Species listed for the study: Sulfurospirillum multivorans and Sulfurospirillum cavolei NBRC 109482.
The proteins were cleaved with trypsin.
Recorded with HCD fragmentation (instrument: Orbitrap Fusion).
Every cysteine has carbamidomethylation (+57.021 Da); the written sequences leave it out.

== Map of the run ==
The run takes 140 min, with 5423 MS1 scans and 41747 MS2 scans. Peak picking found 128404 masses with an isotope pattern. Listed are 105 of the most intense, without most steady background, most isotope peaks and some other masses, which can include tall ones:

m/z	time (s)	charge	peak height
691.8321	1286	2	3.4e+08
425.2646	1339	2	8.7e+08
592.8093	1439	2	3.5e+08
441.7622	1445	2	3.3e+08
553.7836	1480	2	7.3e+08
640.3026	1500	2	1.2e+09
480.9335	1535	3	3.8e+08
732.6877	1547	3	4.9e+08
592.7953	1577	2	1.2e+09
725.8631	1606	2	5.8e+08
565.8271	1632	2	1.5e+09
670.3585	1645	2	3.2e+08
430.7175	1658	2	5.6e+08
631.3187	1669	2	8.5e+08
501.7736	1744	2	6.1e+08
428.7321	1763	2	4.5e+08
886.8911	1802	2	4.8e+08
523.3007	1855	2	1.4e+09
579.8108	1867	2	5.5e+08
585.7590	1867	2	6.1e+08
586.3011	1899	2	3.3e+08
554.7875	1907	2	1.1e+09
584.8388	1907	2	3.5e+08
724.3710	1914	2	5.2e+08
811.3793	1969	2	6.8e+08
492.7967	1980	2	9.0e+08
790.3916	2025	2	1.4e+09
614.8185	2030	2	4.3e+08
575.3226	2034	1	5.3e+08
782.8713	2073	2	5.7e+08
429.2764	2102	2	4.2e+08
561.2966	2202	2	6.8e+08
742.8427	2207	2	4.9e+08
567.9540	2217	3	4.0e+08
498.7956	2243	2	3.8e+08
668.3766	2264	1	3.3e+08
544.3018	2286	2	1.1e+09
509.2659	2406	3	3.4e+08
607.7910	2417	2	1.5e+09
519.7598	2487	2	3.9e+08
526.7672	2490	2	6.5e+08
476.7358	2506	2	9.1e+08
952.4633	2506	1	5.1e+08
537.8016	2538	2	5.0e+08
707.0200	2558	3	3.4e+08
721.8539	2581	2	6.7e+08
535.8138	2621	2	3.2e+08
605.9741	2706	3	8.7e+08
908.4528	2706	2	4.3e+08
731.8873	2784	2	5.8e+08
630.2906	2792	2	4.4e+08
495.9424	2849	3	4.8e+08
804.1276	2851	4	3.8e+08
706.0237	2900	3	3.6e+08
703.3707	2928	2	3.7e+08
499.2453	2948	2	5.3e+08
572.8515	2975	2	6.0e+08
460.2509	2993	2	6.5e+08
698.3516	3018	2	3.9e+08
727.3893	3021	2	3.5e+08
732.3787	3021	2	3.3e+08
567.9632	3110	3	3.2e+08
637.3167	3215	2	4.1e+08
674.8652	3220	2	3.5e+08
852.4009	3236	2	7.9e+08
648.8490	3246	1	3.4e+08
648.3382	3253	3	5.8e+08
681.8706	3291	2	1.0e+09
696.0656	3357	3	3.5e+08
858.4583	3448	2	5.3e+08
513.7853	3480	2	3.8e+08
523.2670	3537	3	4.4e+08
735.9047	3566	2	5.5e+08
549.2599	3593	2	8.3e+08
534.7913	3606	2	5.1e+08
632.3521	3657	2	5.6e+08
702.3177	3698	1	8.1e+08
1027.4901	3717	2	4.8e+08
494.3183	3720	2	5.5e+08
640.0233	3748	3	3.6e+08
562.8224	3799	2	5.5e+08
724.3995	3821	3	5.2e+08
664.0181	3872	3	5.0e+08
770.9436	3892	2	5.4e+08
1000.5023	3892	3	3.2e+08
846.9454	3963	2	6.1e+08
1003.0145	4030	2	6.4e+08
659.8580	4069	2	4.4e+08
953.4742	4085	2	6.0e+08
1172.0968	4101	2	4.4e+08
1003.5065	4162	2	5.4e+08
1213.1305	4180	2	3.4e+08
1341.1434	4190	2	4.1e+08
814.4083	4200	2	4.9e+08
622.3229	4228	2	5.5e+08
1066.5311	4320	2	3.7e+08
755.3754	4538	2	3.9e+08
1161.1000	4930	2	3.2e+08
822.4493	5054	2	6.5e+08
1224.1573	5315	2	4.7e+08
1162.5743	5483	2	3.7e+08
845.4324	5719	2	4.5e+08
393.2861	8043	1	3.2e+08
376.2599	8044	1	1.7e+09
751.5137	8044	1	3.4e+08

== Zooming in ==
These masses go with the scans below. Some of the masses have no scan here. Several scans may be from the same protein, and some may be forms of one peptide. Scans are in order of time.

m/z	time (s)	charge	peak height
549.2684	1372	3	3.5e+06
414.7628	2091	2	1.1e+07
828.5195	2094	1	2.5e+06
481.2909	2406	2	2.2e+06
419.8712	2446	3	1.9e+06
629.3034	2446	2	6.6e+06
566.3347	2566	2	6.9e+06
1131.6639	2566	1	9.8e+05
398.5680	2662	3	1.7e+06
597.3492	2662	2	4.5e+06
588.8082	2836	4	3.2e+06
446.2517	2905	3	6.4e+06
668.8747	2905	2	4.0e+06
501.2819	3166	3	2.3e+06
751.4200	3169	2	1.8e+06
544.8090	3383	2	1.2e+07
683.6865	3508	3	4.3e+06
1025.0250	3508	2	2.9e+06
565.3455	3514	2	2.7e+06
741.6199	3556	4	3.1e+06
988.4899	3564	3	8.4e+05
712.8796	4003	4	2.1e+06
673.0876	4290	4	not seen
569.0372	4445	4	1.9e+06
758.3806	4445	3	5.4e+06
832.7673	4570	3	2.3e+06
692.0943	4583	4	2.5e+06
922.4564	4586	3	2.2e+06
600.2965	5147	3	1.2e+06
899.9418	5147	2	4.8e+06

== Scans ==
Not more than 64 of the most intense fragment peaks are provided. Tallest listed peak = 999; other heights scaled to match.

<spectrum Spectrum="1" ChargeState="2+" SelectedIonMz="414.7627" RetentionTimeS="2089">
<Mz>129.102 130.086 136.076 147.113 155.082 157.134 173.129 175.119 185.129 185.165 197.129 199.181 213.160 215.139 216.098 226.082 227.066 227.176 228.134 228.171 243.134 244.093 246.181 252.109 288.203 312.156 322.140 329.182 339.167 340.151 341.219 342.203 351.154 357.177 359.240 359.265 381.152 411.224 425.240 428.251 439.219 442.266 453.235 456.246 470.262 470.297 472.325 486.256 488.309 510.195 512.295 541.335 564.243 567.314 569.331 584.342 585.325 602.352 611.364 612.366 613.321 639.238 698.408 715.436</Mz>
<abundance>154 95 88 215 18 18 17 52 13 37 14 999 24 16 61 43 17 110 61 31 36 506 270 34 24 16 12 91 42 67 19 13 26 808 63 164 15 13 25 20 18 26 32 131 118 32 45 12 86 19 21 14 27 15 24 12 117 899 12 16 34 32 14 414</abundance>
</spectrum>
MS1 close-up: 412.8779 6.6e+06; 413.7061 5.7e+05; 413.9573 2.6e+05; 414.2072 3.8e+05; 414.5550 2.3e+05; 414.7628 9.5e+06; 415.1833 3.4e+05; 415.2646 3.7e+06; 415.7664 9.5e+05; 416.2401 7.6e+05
Explained peaks:
129.102	y_1-H2O
130.086	y_1-NH3
147.113	y_1
185.165	LV-CO internal
199.181	a_2
213.160	LV internal
215.139	EL-CO internal
216.098	NE-CO internal
226.082	NE-H2O internal
227.176	b_2
228.134	IN internal
228.171	y_2-H2O
243.134	EL internal
244.093	NE internal
246.181	y_2
339.167	INE-H2O internal
341.219	b_3
342.203	ELV internal
357.177	INE internal
359.265	y_3
442.266	a_4
453.235	b_4-NH3
456.246	NELV internal
470.262	b_4
470.297	y_4-H2O
488.309	y_4
584.342	y_5-H2O
585.325	y_5-NH3
602.352	y_5
698.408	y_6-NH3
715.436	y_6
Possible sequences:
#1 LINELVK (prob. 99%)
Source protein: RNA polymerase sigma factor SigA (rpoD, A0AA86ANB5)

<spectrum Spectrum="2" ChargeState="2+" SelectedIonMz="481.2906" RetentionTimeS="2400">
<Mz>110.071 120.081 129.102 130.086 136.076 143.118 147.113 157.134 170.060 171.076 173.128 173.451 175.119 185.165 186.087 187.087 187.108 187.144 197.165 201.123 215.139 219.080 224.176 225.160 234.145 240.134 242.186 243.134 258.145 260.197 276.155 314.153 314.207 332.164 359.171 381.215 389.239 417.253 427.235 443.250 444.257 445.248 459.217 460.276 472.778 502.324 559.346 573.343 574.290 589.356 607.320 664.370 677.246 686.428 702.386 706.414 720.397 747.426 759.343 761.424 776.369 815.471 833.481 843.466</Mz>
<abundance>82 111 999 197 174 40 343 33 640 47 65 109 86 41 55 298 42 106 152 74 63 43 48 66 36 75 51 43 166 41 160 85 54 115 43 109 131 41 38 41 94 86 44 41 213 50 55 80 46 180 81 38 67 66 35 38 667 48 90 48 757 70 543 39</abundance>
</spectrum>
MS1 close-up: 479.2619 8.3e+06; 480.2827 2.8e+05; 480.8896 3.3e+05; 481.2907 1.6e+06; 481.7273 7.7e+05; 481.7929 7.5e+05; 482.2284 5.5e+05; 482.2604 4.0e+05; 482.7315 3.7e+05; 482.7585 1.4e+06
Explained peaks:
129.102	y_1-H2O
130.086	y_1-NH3
147.113	y_1
224.176	b_2-H2O
225.160	b_2-NH3
242.186	b_2
258.145	y_2-H2O
276.155	y_2
314.153	LMS-H2O internal
314.207	SLL internal
332.164	LMS internal
389.239	y_3
443.250	SLLE internal
445.248	LMSL internal
472.778	precursor-NH3++
502.324	y_4
573.343	b_5
589.356	y_5
686.428	b_6
702.386	y_6-H2O
720.397	y_6
815.471	b_7
833.481	y_7
Possible sequences:
#1 KLMSLLEK (prob. 99%)
Source protein: RNA polymerase sigma factor SigA (rpoD, A0AA86ANB5)

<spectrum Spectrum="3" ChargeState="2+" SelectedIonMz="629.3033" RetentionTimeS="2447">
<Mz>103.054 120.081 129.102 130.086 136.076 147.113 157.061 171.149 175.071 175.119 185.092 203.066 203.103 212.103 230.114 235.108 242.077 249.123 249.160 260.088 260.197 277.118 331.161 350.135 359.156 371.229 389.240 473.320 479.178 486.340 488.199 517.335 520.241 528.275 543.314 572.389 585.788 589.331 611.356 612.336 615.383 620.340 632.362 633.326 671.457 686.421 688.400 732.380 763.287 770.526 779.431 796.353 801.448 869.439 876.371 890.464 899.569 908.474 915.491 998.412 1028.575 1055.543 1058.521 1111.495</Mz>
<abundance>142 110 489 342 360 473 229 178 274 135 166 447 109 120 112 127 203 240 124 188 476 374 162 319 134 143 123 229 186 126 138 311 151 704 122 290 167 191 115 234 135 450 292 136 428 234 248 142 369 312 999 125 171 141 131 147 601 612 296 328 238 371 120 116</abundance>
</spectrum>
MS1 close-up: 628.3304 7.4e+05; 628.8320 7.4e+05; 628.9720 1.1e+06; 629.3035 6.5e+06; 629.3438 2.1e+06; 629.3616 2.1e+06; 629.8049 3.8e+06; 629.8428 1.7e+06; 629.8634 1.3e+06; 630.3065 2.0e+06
Explained peaks:
120.081	immonium F
129.102	y_1-H2O
130.086	y_1-NH3
147.113	y_1
175.071	a_2
203.066	b_2
249.123	FE-CO internal
260.197	y_2
277.118	FE internal
350.135	b_3
371.229	y_3-H2O
389.240	y_3
479.178	b_4
517.335	y_4
520.241	EFDK internal
528.275	y_8++
585.788	y_9++
632.362	y_5
779.431	y_6
890.464	y_7-H2O
908.474	y_7
998.412	b_8
1055.543	y_8
1111.495	b_9
Possible sequences:
#1 SDFEFDKELK (prob. 99%)
Source protein: RNA polymerase sigma factor SigA (rpoD, A0AA86ANB5)
Probably co-isolated: QTLNDAEVVIR (2+, m/z 629.34): y_1 175.119, b_2 230.114, y_4 486.340, y_5 615.383, y_6 686.421, y_7 801.448, y_8 915.491, y_9 1028.575

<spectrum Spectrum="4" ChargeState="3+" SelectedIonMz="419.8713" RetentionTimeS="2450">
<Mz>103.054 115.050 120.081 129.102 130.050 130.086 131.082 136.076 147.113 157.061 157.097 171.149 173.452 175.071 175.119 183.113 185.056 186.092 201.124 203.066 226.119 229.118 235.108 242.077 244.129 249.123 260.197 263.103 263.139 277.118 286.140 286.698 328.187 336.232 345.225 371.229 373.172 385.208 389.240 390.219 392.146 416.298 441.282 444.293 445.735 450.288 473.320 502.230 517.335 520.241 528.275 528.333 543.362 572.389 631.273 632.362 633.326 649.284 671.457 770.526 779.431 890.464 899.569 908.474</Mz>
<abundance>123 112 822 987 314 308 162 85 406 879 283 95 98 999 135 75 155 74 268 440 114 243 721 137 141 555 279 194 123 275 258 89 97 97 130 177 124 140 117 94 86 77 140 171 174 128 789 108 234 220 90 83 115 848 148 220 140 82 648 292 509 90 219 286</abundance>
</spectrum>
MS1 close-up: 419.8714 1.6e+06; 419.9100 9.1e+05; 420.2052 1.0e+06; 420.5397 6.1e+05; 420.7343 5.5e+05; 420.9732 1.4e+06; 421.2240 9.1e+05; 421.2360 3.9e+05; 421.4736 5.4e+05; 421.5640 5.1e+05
Same neutral mass as scan 3, in a different charge state and at about the same time. The peaks in common include that scan's y_1, y_2, y_3, y_4, y_5, y_6, y_7 and y_8++.
Explained peaks:
120.081	immonium F
129.102	y_1-H2O
130.086	y_1-NH3
147.113	y_1
175.071	a_2
185.056	b_2-H2O
203.066	b_2
260.197	y_2
371.229	y_3-H2O
373.172	DKE internal
389.240	y_3
390.219	y_6++
392.146	DFE internal
445.735	y_7-H2O++
517.335	y_4
520.241	EFDK internal
528.275	y_8++
632.362	y_5
779.431	y_6
890.464	y_7-H2O
908.474	y_7
Possible sequences:
#1 SDFEFDKELK (prob. 99%)
Source protein: RNA polymerase sigma factor SigA (rpoD, A0AA86ANB5)

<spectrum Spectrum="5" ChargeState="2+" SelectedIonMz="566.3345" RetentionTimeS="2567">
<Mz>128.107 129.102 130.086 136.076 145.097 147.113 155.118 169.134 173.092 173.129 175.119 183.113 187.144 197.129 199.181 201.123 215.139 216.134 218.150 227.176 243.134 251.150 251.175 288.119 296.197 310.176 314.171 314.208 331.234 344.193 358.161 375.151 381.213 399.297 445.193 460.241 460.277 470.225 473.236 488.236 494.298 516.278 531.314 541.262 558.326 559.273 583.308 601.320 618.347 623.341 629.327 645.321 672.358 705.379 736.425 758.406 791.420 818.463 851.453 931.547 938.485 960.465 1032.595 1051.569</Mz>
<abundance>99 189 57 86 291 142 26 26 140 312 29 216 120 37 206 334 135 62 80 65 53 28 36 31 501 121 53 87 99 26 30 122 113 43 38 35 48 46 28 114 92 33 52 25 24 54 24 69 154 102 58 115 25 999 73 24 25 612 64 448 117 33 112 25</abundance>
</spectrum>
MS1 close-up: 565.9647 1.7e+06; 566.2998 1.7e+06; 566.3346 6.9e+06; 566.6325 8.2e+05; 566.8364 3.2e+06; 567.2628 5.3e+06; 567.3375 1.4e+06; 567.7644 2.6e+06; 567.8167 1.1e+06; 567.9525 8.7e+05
Explained peaks:
129.102	y_1-H2O
130.086	y_1-NH3
147.113	y_1
173.129	a_2
183.113	b_2-H2O
187.144	TL-CO internal
197.129	TL-H2O internal
199.181	LI-CO internal
201.123	b_2
215.139	TL internal
218.150	y_2
227.176	LI internal
243.134	EI internal
288.119	SAE internal
296.197	b_3-H2O
314.171	AEI internal
314.208	b_3
331.234	y_3
375.151	SSAE internal
460.277	y_4
531.314	y_5
601.320	y_6-NH3
618.347	y_6
705.379	y_7
818.463	y_8
931.547	y_9
1032.595	y_10
Possible sequences:
#1 VTLISSAEIAK (prob. 99%)
Source protein: RNA polymerase sigma factor SigA (rpoD, A0AA86ANB5)
Probably co-isolated: TASKQELSDLEIAYK (3+, m/z 565.97): b_2 173.092, y_2 310.176, y_3 381.213, y_4 494.298, b_5 516.278, y_5 623.341, b_6 645.321, y_6 736.425, b_7 758.406, y_7 851.453, y_8 938.485, b_9 960.465, y_9 1051.569

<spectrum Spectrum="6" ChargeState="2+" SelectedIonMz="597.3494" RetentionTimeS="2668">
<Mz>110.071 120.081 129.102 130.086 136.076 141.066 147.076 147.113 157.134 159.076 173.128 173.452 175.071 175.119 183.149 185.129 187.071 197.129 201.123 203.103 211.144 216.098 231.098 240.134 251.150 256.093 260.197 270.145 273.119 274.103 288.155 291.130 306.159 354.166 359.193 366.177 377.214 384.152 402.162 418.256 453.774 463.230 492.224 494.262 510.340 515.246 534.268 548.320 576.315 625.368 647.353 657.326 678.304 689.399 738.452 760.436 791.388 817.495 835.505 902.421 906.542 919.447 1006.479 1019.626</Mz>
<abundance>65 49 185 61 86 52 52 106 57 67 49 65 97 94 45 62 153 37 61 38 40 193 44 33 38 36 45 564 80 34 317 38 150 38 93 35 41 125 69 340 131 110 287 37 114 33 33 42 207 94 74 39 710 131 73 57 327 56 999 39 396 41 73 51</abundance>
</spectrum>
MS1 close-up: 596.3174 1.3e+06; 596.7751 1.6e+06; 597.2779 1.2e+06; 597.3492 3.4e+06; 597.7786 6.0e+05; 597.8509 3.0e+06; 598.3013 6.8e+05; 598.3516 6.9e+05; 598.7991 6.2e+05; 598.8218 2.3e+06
Explained peaks:
110.071	immonium H
129.102	y_1-H2O
130.086	y_1-NH3
147.076	a_2
147.113	y_1
157.134	IA-CO internal
173.128	SI-CO internal
175.071	b_2
183.149	PI-CO internal
185.129	IA internal
201.123	SI internal
211.144	PI internal
251.150	HI internal
260.197	y_2
270.145	b_3-H2O
288.155	b_3
359.193	b_4
366.177	IDH internal
418.256	y_7++
453.774	y_8++
463.230	PIDH internal
510.340	y_4
576.315	PIDHI internal
625.368	y_5
689.399	PIDHIL internal
738.452	y_6
817.495	y_7-H2O
835.505	y_7
906.542	y_8
1019.626	y_9
Possible sequences:
#1 SSIAPIDHILK (prob. 99%)
Source protein: RNA polymerase sigma factor SigA (rpoD, A0AA86ANB5)

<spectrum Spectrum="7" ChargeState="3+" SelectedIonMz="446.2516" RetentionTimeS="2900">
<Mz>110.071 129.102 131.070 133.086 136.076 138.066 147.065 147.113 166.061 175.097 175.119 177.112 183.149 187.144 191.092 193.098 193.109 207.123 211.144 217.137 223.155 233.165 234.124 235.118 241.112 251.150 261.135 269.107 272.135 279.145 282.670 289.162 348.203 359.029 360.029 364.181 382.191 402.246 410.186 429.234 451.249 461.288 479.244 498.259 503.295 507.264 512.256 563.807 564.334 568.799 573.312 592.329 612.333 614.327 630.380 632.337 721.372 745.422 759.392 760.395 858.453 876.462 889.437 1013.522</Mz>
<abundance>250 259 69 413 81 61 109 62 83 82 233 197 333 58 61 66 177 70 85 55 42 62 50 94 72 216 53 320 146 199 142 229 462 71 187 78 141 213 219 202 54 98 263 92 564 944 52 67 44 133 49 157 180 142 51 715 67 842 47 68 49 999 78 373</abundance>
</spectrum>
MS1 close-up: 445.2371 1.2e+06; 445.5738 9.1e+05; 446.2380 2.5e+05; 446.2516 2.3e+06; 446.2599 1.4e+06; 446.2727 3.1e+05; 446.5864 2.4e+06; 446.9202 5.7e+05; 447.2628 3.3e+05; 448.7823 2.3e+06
Explained peaks:
110.071	immonium H
175.119	y_1
183.149	a_2
211.144	b_2
223.155	IH-CO internal
241.112	HM-CO internal
251.150	IH internal
269.107	HM internal
272.135	y_2-NH3
289.162	y_2
348.203	PIH internal
382.191	IHM internal
402.246	y_3
461.288	b_4
479.244	PIHM internal
498.259	y_8-H2O++
503.295	y_4
507.264	y_8++
563.807	y_9++
564.334	a_5
573.312	b_10-NH3++
592.329	b_5
612.333	y_10++
614.327	y_5-H2O
632.337	y_5
721.372	PIHMIE internal
745.422	y_6
858.453	y_7-H2O
876.462	y_7
1013.522	y_8
Possible sequences:
#1 IPIHMIETINR (prob. 99%)
Source protein: RNA polymerase sigma factor SigA (rpoD, A0AA86ANB5)

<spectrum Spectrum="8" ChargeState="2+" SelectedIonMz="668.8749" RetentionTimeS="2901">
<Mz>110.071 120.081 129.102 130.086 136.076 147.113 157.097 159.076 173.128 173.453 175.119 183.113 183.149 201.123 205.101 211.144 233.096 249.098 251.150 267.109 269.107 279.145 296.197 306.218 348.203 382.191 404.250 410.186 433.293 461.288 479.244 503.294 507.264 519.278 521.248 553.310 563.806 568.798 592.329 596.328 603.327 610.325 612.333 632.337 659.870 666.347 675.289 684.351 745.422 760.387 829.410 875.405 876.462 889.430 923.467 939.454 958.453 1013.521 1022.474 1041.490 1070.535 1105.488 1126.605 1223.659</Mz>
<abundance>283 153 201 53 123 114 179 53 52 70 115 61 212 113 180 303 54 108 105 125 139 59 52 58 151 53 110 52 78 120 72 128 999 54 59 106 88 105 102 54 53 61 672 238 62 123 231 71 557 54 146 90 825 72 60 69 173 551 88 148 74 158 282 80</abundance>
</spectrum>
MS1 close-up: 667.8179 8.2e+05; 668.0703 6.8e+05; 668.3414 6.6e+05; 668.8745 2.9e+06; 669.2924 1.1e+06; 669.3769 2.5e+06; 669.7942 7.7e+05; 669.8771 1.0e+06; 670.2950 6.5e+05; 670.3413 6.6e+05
The same neutral mass as scan 7, at another charge and at about the same time. Shared peaks include that scan's y_4, y_5, y_6, y_7, y_8, y_8++, y_9++ and y_10++.
Explained peaks:
110.071	immonium H
175.119	y_1
183.149	a_2
211.144	b_2
251.150	IH internal
269.107	HM internal
306.218	b_3-H2O
348.203	PIH internal
382.191	IHM internal
433.293	a_4
461.288	b_4
479.244	PIHM internal
503.294	y_4
507.264	y_8++
563.806	y_9++
592.329	b_5
603.327	y_10-H2O++
612.333	y_10++
632.337	y_5
659.870	precursor-H2O++
745.422	y_6
876.462	y_7
1013.521	y_8
1126.605	y_9
1223.659	y_10
Possible sequences:
#1 IPIHMIETINR (prob. 99%)
Source protein: RNA polymerase sigma factor SigA (rpoD, A0AA86ANB5)

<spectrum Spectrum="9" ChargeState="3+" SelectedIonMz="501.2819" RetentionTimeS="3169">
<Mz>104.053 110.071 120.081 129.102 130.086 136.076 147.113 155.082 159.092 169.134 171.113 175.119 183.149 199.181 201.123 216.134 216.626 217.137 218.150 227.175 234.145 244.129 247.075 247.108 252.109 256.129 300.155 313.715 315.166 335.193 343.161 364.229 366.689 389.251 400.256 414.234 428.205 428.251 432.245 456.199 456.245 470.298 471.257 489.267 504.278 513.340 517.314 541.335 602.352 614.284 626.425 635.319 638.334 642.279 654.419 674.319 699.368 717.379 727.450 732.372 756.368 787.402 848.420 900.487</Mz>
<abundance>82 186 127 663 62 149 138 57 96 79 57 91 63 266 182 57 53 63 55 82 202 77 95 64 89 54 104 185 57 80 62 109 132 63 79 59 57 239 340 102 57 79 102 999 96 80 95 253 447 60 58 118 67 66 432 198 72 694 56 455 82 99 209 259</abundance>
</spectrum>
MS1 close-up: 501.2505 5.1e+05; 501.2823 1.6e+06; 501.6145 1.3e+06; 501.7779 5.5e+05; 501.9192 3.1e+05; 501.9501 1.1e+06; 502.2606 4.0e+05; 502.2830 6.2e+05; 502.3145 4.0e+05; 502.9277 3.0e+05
Explained peaks:
104.053	immonium M
129.102	y_1-H2O
130.086	y_1-NH3
147.113	y_1
155.082	GP internal
169.134	b_3-H2O++
171.113	LG internal
199.181	a_2
216.134	y_2-H2O
216.626	y_4++
227.175	b_2
234.145	y_2
244.129	KD internal
247.075	MD internal
256.129	GPT internal
300.155	DAL internal
315.166	KDA internal
335.193	y_3
343.161	GPTS internal
414.234	y_4-H2O
428.251	LKDA internal
432.245	y_4
470.298	b_4
471.257	y_5-H2O
489.267	y_5
513.340	a_5
541.335	b_5
602.352	y_6
626.425	a_6
638.334	y_12++
654.419	b_6
699.368	y_7-H2O
717.379	y_7
848.420	y_8
900.487	b_8
Possible sequences:
#1 LLKDALMDLGPTSK (prob. 99%)
Source protein: RNA polymerase sigma factor SigA (rpoD, A0AA86ANB5)
Probably co-isolated: HNGFWKPMDTLR (3+, m/z 501.25): y_1 175.119, b_2 252.109, y_3 389.251, b_4 456.199, y_4 504.278, y_5 635.319, b_5 642.279, y_6 732.372

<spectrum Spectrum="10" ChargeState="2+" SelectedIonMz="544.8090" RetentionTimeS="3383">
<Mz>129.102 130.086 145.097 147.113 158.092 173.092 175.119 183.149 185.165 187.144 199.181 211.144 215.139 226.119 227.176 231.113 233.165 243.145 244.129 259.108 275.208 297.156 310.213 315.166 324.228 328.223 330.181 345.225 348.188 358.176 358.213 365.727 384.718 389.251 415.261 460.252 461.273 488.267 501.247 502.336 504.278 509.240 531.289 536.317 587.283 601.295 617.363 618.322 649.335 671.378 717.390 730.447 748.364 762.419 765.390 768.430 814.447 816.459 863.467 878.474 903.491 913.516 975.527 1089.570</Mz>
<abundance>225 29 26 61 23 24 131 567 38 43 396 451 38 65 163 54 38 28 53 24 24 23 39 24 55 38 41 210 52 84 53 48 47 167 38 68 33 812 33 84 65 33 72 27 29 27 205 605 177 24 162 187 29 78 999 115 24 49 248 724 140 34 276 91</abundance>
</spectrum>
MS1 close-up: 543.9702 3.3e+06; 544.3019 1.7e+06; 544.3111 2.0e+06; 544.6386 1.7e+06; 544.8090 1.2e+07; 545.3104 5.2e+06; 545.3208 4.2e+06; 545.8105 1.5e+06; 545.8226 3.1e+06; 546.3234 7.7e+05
Explained peaks:
158.092	y_1-NH3
175.119	y_1
183.149	a_2
187.144	TL-CO internal
211.144	b_2
215.139	TL internal
244.129	y_4-NH3++
324.228	b_3
358.213	PLF internal
389.251	y_3
488.267	y_8++
504.278	y_4
587.283	PLFND internal
601.295	y_5-NH3
618.322	y_5
748.364	y_6-NH3
765.390	y_6
878.474	y_7
975.527	y_8
Possible sequences:
#1 LPLFNDTLR (prob. 99%)
Source protein: RNA polymerase sigma factor SigA (rpoD, A0AA86ANB5)
Probably co-isolated: LLTLGMLSNK (2+, m/z 545.32): y_1 147.113, b_2 227.176, b_3 328.223, y_3 348.188, y_4 461.273, y_6 649.335, y_7 762.419, y_8 863.467

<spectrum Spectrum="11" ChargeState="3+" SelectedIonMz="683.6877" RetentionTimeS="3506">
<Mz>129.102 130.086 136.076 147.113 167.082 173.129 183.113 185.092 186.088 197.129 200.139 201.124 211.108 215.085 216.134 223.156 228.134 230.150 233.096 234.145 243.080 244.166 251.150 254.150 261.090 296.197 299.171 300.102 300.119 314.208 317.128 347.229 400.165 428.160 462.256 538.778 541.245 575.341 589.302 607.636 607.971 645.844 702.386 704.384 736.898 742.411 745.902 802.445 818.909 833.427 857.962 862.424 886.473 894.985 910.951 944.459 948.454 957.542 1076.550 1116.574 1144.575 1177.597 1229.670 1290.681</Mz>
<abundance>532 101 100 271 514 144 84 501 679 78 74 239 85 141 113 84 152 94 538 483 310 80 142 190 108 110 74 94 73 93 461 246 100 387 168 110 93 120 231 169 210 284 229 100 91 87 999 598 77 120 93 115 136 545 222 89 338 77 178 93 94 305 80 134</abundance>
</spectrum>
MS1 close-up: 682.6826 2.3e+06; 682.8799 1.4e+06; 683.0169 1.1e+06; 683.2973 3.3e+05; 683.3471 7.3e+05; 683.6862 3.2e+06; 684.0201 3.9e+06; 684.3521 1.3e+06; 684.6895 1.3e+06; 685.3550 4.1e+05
Explained peaks:
129.102	y_1-H2O
130.086	y_1-NH3
147.113	y_1
173.129	IS-CO internal
183.113	IS-H2O internal
186.088	GQ internal
201.124	IS internal
216.134	y_2-H2O
230.150	TK internal
233.096	a_2
234.145	y_2
243.080	b_2-H2O
261.090	b_2
296.197	ISL-H2O internal
299.171	GQI internal
300.102	b_3-H2O
314.208	ISL internal
317.128	MGQ internal
347.229	y_3
428.160	b_4-H2O
462.256	y_4
538.778	y_9++
541.245	b_5-H2O
575.341	y_5
589.302	y_10++
645.844	y_11++
702.386	y_12++
704.384	y_6
736.898	y_13-H2O++
745.902	y_13++
802.445	y_14++
833.427	y_7
857.962	y_15-NH3++
886.473	y_16-NH3++
894.985	y_16++
948.454	y_8
1076.550	y_9
1177.597	y_10
1290.681	y_11
Possible sequences:
#1 EMGQISLLTKDEEIDISK (prob. 99%)
Source protein: RNA polymerase sigma factor SigA (rpoD, A0AA86ANB5)

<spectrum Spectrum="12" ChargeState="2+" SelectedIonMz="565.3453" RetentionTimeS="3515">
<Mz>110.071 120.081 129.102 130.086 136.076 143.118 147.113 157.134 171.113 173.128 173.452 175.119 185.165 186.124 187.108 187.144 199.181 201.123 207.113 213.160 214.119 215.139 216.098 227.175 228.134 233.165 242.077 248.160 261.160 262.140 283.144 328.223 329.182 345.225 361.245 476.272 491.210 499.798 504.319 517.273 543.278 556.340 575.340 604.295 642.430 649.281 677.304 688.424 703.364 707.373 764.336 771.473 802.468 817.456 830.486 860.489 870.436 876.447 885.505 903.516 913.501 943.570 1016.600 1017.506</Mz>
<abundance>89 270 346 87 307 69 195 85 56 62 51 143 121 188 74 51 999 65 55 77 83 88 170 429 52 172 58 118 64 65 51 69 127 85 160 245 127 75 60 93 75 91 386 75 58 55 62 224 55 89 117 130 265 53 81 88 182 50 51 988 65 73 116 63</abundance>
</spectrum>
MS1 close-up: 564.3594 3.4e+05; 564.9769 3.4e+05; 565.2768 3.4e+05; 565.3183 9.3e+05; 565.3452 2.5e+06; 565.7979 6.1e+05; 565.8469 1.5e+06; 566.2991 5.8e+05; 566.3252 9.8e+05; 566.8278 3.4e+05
Explained peaks:
129.102	y_1-H2O
130.086	y_1-NH3
147.113	y_1
185.165	IV-CO internal
187.144	LT-CO internal
199.181	a_2
213.160	IV internal
215.139	LT internal
216.098	TN internal
227.175	b_2
228.134	NI internal
248.160	y_2
328.223	b_3
329.182	LTN internal
361.245	y_3
476.272	y_4
499.798	y_9-H2O++
556.340	precursor-H2O++
575.340	y_5
688.424	y_6
802.468	y_7
885.505	y_8-H2O
903.516	y_8
1016.600	y_9
Possible sequences:
#1 LLTNIVDLTK (prob. 99%)
Source protein: RNA polymerase sigma factor SigA (rpoD, A0AA86ANB5)

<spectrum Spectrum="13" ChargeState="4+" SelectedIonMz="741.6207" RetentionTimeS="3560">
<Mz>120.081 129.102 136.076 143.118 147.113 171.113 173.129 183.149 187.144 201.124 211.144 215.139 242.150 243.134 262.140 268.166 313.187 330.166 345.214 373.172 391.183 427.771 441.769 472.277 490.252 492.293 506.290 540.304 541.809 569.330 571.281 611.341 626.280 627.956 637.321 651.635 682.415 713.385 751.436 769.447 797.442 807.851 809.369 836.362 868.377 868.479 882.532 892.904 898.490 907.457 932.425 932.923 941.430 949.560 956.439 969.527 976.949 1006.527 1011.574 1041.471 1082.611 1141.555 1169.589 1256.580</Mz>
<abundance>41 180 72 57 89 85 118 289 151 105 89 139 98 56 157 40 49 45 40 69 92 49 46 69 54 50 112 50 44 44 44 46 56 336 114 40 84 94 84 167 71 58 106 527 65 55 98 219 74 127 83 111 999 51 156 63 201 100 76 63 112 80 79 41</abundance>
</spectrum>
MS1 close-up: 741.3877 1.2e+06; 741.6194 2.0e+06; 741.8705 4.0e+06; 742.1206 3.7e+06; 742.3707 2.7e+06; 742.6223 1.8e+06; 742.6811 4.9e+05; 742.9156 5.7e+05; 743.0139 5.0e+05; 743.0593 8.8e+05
Explained peaks:
120.081	immonium F
129.102	y_1-H2O
147.113	y_1
173.129	IS-CO internal
183.149	PI-CO internal
187.144	a_2
201.124	IS internal
211.144	PI internal
215.139	b_2
243.134	LE internal
262.140	y_2
268.166	PIG internal
330.166	SLE internal
373.172	y_3-H2O
391.183	y_3
441.769	b_8++
472.277	b_4
490.252	y_4
506.290	b_9++
540.304	PISLE internal
541.809	b_10++
569.330	b_5
571.281	y_10++
611.341	PISLEA internal
626.280	PIGNED internal
627.956	y_17+++
637.321	y_5
651.635	y_18+++
682.415	b_6
751.436	b_7-H2O
769.447	b_7
807.851	y_14++
809.369	y_7
836.362	y_15++
882.532	b_8
892.904	y_16++
932.425	y_17-H2O++
932.923	y_17-NH3++
941.430	y_17++
956.439	y_8
976.949	y_18++
1011.574	b_9
1041.471	y_19++
1082.611	b_10
1141.555	y_10
1256.580	y_11
Possible sequences:
#1 ITKEPISLEAPIGNEDDGKFGDFVEDK (prob. 99%)
Source protein: RNA polymerase sigma factor SigA (rpoD, A0AA86ANB5)
Probably co-isolated: AVAAYVMQEVSSVK (2+, m/z 741.39): b_2 171.113, b_3 242.150, b_4 313.187, y_8 907.457, y_9 1006.527, y_10 1169.589

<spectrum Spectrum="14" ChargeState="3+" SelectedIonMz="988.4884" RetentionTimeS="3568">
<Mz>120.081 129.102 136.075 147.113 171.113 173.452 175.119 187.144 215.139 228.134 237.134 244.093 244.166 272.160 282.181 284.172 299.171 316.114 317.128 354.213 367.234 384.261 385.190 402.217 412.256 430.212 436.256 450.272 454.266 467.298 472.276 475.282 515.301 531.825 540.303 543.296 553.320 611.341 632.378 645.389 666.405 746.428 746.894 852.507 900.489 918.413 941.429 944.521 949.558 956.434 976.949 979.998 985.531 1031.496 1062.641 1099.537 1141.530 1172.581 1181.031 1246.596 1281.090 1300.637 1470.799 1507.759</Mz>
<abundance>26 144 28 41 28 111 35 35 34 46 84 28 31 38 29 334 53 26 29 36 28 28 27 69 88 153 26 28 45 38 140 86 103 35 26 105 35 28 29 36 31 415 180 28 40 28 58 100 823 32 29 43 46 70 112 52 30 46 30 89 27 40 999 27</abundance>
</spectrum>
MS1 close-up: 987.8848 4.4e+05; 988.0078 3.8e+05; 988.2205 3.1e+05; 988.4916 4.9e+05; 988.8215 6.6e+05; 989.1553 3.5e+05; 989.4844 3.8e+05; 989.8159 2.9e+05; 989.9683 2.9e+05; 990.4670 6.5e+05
Same neutral mass as scan 13, at another charge and at about the same time. Shared peaks include scan 13's b_2, b_4, y_1, y_8, y_17++ and y_18++.
Explained peaks:
120.081	immonium F
129.102	y_1-H2O
147.113	y_1
187.144	a_2
215.139	b_2
454.266	b_4-H2O
472.276	b_4
941.429	y_17++
956.434	y_8
976.949	y_18++
1246.596	y_23++
Possible sequences:
#1 ITKEPISLEAPIGNEDDGKFGDFVEDK (prob. 90%)
Source protein: RNA polymerase sigma factor SigA (rpoD, A0AA86ANB5)
Probably co-isolated: VHNGEFYALPQSPQLFK (2+, m/z 988.01): b_2 237.134, y_5 632.378, b_8 918.413, y_8 944.521, b_9 1031.496

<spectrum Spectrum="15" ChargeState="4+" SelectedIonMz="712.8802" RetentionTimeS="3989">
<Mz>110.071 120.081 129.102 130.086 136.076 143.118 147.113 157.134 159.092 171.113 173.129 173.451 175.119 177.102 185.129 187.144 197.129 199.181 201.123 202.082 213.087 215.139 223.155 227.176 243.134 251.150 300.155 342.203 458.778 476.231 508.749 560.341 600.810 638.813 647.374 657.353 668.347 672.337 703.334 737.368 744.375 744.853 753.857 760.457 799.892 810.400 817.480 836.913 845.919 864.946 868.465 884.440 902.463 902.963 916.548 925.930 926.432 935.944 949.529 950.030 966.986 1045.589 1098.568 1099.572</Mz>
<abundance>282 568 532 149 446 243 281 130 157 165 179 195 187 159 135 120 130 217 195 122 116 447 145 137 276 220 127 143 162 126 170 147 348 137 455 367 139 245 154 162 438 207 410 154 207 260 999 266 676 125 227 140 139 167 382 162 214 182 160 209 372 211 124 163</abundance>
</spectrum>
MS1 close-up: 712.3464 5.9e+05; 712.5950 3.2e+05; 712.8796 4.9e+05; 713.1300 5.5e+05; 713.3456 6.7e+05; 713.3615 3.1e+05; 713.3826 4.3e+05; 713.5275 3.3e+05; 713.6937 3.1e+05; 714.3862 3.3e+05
Explained peaks:
110.071	immonium H
129.102	y_1-H2O
130.086	y_1-NH3
143.118	GL-CO internal
147.113	y_1
157.134	IA-CO internal
171.113	GL internal
173.129	LS-CO internal
185.129	IA internal
187.144	TI-CO internal
197.129	TI-H2O internal
201.123	LS internal
213.087	PD internal
215.139	TI internal
223.155	a_2
243.134	IE internal
251.150	b_2
342.203	LEV internal
458.778	y_9++
476.231	b_8++
560.341	y_5
638.813	b_11++
647.374	y_6
703.334	b_12++
744.853	b_13-H2O++
753.857	b_13++
760.457	y_7
810.400	b_14++
817.480	y_8
836.913	b_15-H2O++
845.919	b_15++
902.463	b_16++
902.963	b_16++ iso1
916.548	y_9
949.529	y_18++
950.030	y_18++ iso1
966.986	b_17++
1045.589	y_10
Possible sequences:
#1 HLQEEGKEPDIETIALEVGLSADKVK (prob. 99%)
Source protein: RNA polymerase sigma factor SigA (rpoD, A0AA86ANB5)

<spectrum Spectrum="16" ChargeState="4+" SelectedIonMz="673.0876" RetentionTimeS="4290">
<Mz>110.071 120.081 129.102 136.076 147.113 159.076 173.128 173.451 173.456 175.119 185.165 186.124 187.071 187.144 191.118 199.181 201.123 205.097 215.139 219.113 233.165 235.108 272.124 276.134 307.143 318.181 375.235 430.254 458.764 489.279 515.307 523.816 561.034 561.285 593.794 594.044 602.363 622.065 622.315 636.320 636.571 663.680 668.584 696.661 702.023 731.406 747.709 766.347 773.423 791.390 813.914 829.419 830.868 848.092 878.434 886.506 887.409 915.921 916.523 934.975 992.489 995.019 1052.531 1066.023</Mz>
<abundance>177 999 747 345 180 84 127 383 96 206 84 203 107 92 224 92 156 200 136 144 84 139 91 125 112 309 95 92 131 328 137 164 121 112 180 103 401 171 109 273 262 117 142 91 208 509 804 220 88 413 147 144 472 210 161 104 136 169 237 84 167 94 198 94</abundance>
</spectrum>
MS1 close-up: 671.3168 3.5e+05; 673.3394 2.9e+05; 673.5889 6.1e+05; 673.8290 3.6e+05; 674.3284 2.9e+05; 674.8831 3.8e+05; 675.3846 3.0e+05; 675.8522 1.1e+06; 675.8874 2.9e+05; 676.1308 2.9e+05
Explained peaks:
110.071	immonium H
120.081	immonium F
173.128	VT-CO internal
175.119	y_1
186.124	GK internal
187.144	TL-CO internal
201.123	VT internal
205.097	b_2
215.139	TL internal
318.181	b_3
375.235	y_3
430.254	y_7++
458.764	y_8++
489.279	y_4
515.307	y_9++
593.794	y_20++++
594.044	y_20++++ iso1
602.363	y_5
622.065	y_21++++
622.315	y_21++++ iso1
636.320	y_22++++
636.571	y_22++++ iso1
663.680	y_17+++
668.584	precursor-H2O++++
696.661	b_18+++
702.023	y_18+++
731.406	y_6
747.709	y_19+++
766.347	b_13++
791.390	y_20+++
830.868	b_14++
848.092	y_22+++
887.409	b_15++
915.921	b_16++
916.523	y_8
995.019	y_17++
1052.531	y_18++
Possible sequences:
#1 FGLMHDESDRTLEEIGKELNVTR (prob. 99%)
Source protein: RNA polymerase sigma factor SigA (rpoD, A0AA86ANB5)

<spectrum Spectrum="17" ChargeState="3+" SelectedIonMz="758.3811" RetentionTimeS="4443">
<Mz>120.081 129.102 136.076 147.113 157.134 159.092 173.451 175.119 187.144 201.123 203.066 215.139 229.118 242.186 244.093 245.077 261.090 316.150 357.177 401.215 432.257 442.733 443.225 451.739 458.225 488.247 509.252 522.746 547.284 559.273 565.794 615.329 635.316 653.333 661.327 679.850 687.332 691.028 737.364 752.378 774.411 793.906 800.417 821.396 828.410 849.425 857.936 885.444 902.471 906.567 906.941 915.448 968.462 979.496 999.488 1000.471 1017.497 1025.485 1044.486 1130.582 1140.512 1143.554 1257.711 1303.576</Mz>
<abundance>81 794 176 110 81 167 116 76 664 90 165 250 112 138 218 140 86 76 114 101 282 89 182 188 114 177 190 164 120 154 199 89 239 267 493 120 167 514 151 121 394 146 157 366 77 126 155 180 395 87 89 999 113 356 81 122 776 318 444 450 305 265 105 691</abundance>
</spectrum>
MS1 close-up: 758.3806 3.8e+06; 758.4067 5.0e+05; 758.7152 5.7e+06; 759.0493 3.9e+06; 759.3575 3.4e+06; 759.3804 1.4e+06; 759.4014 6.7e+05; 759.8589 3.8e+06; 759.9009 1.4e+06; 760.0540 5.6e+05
Explained peaks:
129.102	y_1-H2O
147.113	y_1
201.123	DL-CO internal
203.066	b_2
229.118	DL internal
242.186	LK internal
244.093	DQ internal
245.077	DE internal
316.150	b_3
357.177	DQI internal
432.257	y_3
442.733	y_7-H2O++
443.225	y_7-NH3++
451.739	y_7++
458.225	b_8++
509.252	y_8++
522.746	b_9++
547.284	y_4
559.273	b_5
565.794	y_9++
615.329	y_10++
653.333	y_16+++
661.327	y_5
679.850	y_11++
687.332	b_6
691.028	y_17+++
737.364	y_12++
752.378	precursor-H2O+++
774.411	y_6
793.906	y_13++
800.417	b_7
849.425	y_14-NH3++
857.936	y_14++
885.444	y_7-NH3
902.471	y_7
906.941	y_15-NH3++
915.448	b_8
979.496	y_16++
999.488	b_17++
1000.471	y_8-NH3
1017.497	y_8
1044.486	b_9
1130.582	y_9
1143.554	b_10
Possible sequences:
#1 SDLKDQIDEVLDQLNDREK (prob. 99%)
Source protein: RNA polymerase sigma factor SigA (rpoD, A0AA86ANB5)

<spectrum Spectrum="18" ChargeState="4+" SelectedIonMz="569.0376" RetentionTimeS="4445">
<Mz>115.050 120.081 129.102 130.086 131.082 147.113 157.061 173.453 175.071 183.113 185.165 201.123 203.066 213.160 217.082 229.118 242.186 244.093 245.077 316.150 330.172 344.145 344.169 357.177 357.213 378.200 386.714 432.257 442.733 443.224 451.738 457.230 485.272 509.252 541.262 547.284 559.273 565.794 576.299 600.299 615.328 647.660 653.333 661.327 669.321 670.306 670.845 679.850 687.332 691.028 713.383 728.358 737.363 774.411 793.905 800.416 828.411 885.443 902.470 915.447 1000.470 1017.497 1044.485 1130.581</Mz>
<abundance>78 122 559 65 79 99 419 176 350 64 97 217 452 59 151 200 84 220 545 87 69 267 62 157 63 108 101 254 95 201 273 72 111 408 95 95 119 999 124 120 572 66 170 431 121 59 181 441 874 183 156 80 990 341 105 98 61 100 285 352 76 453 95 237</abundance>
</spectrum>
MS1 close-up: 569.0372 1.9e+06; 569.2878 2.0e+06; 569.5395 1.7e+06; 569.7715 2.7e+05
The same neutral mass as scan 17, in a different charge state and at about the same time. Shared peaks include scan 17's y_9, y_9++, y_10++, y_11++, y_12++, y_13++, y_16+++ and y_17+++.
Explained peaks:
129.102	y_1-H2O
130.086	y_1-NH3
147.113	y_1
175.071	a_2
185.165	VL-CO internal
201.123	DL-CO internal
203.066	b_2
213.160	VL internal
217.082	DE-CO internal
229.118	DL internal
242.186	LK internal
244.093	DQ internal
245.077	DE internal
316.150	b_3
344.145	DEV internal
344.169	b_6++
357.177	DQI internal
357.213	DLK internal
432.257	y_3
442.733	y_7-H2O++
443.224	y_7-NH3++
451.738	y_7++
457.230	IDEV internal
485.272	LKDQ internal
509.252	y_8++
541.262	b_5-H2O
547.284	y_4
559.273	b_5
565.794	y_9++
615.328	y_10++
653.333	y_16+++
661.327	y_5
669.321	b_6-H2O
670.306	b_6-NH3
670.845	y_11-H2O++
679.850	y_11++
687.332	b_6
691.028	y_17+++
728.358	y_12-H2O++
737.363	y_12++
774.411	y_6
793.905	y_13++
800.416	b_7
885.443	y_7-NH3
902.470	y_7
915.447	b_8
1000.470	y_8-NH3
1017.497	y_8
1044.485	b_9
1130.581	y_9
Possible sequences:
#1 SDLKDQIDEVLDQLNDREK (prob. 99%)
Source protein: RNA polymerase sigma factor SigA (rpoD, A0AA86ANB5)

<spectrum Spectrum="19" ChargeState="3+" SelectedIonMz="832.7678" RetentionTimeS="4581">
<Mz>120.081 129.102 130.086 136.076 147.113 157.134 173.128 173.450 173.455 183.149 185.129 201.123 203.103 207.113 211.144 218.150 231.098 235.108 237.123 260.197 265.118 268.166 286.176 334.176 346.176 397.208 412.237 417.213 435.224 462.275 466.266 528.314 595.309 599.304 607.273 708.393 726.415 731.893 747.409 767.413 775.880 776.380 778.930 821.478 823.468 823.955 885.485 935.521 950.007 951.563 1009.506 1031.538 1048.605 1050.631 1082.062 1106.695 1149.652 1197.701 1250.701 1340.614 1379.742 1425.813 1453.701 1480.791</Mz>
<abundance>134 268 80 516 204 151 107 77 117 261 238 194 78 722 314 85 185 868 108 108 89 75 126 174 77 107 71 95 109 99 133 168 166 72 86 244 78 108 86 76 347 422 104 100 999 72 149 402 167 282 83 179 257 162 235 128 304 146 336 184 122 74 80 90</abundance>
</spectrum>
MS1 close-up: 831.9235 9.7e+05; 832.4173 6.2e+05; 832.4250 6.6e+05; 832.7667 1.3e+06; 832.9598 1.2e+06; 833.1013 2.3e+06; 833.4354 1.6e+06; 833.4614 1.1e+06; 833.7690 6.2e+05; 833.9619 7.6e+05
Explained peaks:
120.081	immonium F
129.102	y_1-H2O
130.086	y_1-NH3
136.076	immonium Y
147.113	y_1
173.128	VT-CO internal
201.123	VT internal
207.113	a_2
235.108	b_2
237.123	TY-CO internal
265.118	TY internal
334.176	b_3
412.237	y_8++
417.213	b_4-H2O
435.224	b_4
528.314	y_5
726.415	y_7
778.930	y_14++
823.468	y_8
885.485	y_16++
950.007	y_17++
951.563	y_9
1031.538	y_18++
1050.631	y_10
1082.062	y_19++
1197.701	y_11
1425.813	y_13
Possible sequences:
#1 AYVTYENVMDLFVKPPTPANVK (prob. 99%)
Source protein: RNA polymerase sigma factor SigA (rpoD, A0AA86ANB5)
Probably co-isolated: IATETTLNIIETFAK (2+, m/z 832.96): b_2 185.129, y_2 218.150, b_3 286.176, y_4 466.266, y_5 595.309, y_6 708.393, y_7 821.478, y_8 935.521, y_9 1048.605, y_10 1149.652, y_11 1250.701, y_12 1379.742, y_13 1480.791

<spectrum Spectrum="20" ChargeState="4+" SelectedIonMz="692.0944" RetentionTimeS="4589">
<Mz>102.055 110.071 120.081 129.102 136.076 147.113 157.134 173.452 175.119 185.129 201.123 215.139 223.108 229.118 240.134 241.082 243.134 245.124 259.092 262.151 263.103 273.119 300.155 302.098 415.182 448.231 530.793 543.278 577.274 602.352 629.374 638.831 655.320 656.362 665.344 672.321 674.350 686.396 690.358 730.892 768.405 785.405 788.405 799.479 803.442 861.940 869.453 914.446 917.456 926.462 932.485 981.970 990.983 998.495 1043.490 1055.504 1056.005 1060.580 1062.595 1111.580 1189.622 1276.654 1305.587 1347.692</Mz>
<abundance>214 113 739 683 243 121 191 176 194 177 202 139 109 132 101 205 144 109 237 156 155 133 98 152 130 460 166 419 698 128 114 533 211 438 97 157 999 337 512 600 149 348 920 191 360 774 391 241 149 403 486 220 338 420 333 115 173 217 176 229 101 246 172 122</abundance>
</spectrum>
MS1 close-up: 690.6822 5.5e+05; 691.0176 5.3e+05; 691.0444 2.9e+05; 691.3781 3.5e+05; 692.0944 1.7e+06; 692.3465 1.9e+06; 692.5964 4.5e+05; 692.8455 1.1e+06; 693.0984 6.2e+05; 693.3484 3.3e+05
Explained peaks:
102.055	immonium E
120.081	immonium F
157.134	AL-CO internal
175.119	y_1
185.129	AL internal
201.123	DL-CO internal
215.139	LE-CO internal
229.118	DL internal
241.082	EE-H2O internal
243.134	LE internal
245.124	y_2-NH3
259.092	EE internal
262.151	y_2
263.103	FD internal
300.155	DAL internal
302.098	DDA internal
415.182	DDAL internal
448.231	y_3
530.793	y_8++
543.278	b_5
577.274	y_4
638.831	y_10++
656.362	b_6
665.344	y_11-H2O++
674.350	y_11++
690.358	y_5
730.892	y_12++
785.405	b_7
788.405	y_13++
803.442	y_6
861.940	y_14++
914.446	b_8
926.462	y_15++
932.485	y_7
981.970	b_17++
990.983	y_16++
1043.490	b_9
1055.504	y_17++
1056.005	y_17++ iso1
1060.580	y_8
1189.622	y_9
1276.654	y_10
1305.587	b_11
1347.692	y_11
Possible sequences:
#1 IKDDALEEEFDLASEKELLEWSR (prob. 98%)
Source protein: RNA polymerase sigma factor SigA (rpoD, A0AA86ANB5)

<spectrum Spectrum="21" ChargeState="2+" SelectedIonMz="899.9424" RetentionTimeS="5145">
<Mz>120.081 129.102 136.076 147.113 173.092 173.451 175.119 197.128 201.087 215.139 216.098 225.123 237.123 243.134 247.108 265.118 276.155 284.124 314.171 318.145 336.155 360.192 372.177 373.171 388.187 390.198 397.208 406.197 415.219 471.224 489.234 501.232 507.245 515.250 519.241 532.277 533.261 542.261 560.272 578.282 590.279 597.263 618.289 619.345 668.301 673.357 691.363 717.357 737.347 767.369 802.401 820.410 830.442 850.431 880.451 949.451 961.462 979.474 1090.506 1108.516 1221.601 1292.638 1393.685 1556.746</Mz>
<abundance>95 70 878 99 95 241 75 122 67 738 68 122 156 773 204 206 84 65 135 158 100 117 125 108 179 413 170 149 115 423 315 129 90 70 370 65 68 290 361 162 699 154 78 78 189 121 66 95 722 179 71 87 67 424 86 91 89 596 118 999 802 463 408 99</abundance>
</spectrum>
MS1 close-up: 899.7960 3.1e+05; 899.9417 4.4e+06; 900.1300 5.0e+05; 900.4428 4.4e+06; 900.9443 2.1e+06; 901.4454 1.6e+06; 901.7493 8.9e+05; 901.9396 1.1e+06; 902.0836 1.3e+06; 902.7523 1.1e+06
Explained peaks:
120.081	immonium F
129.102	y_1-H2O
136.076	immonium Y
147.113	y_1
173.092	TA internal
201.087	AE internal
215.139	a_2
225.123	b_2-H2O
237.123	YT-CO internal
243.134	b_2
247.108	YT-H2O internal
265.118	YT internal
276.155	y_2
314.171	ALE internal
318.145	YTA-H2O internal
336.155	YTA internal
372.177	LEE internal
373.171	y_3-NH3
388.187	b_3-H2O
390.198	y_3
406.197	b_3
415.219	TALE internal
489.234	b_4-H2O
501.232	y_4-H2O
507.245	b_4
519.241	y_4
560.272	b_5-H2O
578.282	b_5
590.279	y_5
673.357	b_6-H2O
691.363	b_6
737.347	y_6
802.401	b_7-H2O
820.410	b_7
850.431	y_7
949.451	b_8
961.462	y_8-H2O
979.474	y_8
1090.506	y_9-H2O
1108.516	y_9
1221.601	y_10
1292.638	y_11
1393.685	y_12
1556.746	y_13
Possible sequences:
#1 ELYTALEELFAENEK (prob. 99%)
Source protein: RNA polymerase sigma factor SigA (rpoD, A0AA86ANB5)

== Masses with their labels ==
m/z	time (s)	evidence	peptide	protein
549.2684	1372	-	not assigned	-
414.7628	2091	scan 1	LINELVK	rpoD
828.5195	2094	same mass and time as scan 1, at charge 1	LINELVK	rpoD
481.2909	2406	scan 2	KLMSLLEK	rpoD
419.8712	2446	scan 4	SDFEFDKELK	rpoD
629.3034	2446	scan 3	SDFEFDKELK	rpoD
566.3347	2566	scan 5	VTLISSAEIAK	rpoD
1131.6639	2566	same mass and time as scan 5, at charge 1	VTLISSAEIAK	rpoD
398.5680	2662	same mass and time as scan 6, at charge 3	SSIAPIDHILK	rpoD
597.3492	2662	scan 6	SSIAPIDHILK	rpoD
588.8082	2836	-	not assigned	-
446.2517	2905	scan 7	IPIHMIETINR	rpoD
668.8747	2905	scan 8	IPIHMIETINR	rpoD
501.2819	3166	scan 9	LLKDALMDLGPTSK	rpoD
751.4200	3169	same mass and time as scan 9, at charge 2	LLKDALMDLGPTSK	rpoD
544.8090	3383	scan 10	LPLFNDTLR	rpoD
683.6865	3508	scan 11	EMGQISLLTKDEEIDISK	rpoD
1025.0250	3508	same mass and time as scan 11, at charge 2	EMGQISLLTKDEEIDISK	rpoD
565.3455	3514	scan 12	LLTNIVDLTK	rpoD
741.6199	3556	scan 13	ITKEPISLEAPIGNEDDGKFGDFVEDK	rpoD
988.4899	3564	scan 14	ITKEPISLEAPIGNEDDGKFGDFVEDK	rpoD
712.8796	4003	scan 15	HLQEEGKEPDIETIALEVGLSADKVK	rpoD
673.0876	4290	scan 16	FGLMHDESDRTLEEIGKELNVTR	rpoD
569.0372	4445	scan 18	SDLKDQIDEVLDQLNDREK	rpoD
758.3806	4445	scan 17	SDLKDQIDEVLDQLNDREK	rpoD
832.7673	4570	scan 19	AYVTYENVMDLFVKPPTPANVK	rpoD
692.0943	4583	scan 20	IKDDALEEEFDLASEKELLEWSR	rpoD
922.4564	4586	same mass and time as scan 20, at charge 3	IKDDALEEEFDLASEKELLEWSR	rpoD
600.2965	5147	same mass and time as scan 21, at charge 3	ELYTALEELFAENEK	rpoD
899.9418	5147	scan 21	ELYTALEELFAENEK	rpoD

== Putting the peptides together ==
- Scans 1, 2, 3, 4, 5, 6, 7, 8, 9, 10, 11, 12, 13, 14, 15, 16, 17, 18, 19, 20 and 21: 17 peptides of RNA polymerase sigma factor SigA (rpoD, A0AA86ANB5). These scans cover residues 5-49, 52-62, 79-101, 112-129, 256-276, 284-293, 299-307, 313-322, 456-466, 474-499, 504-560 and 567-589 of its 618 residues.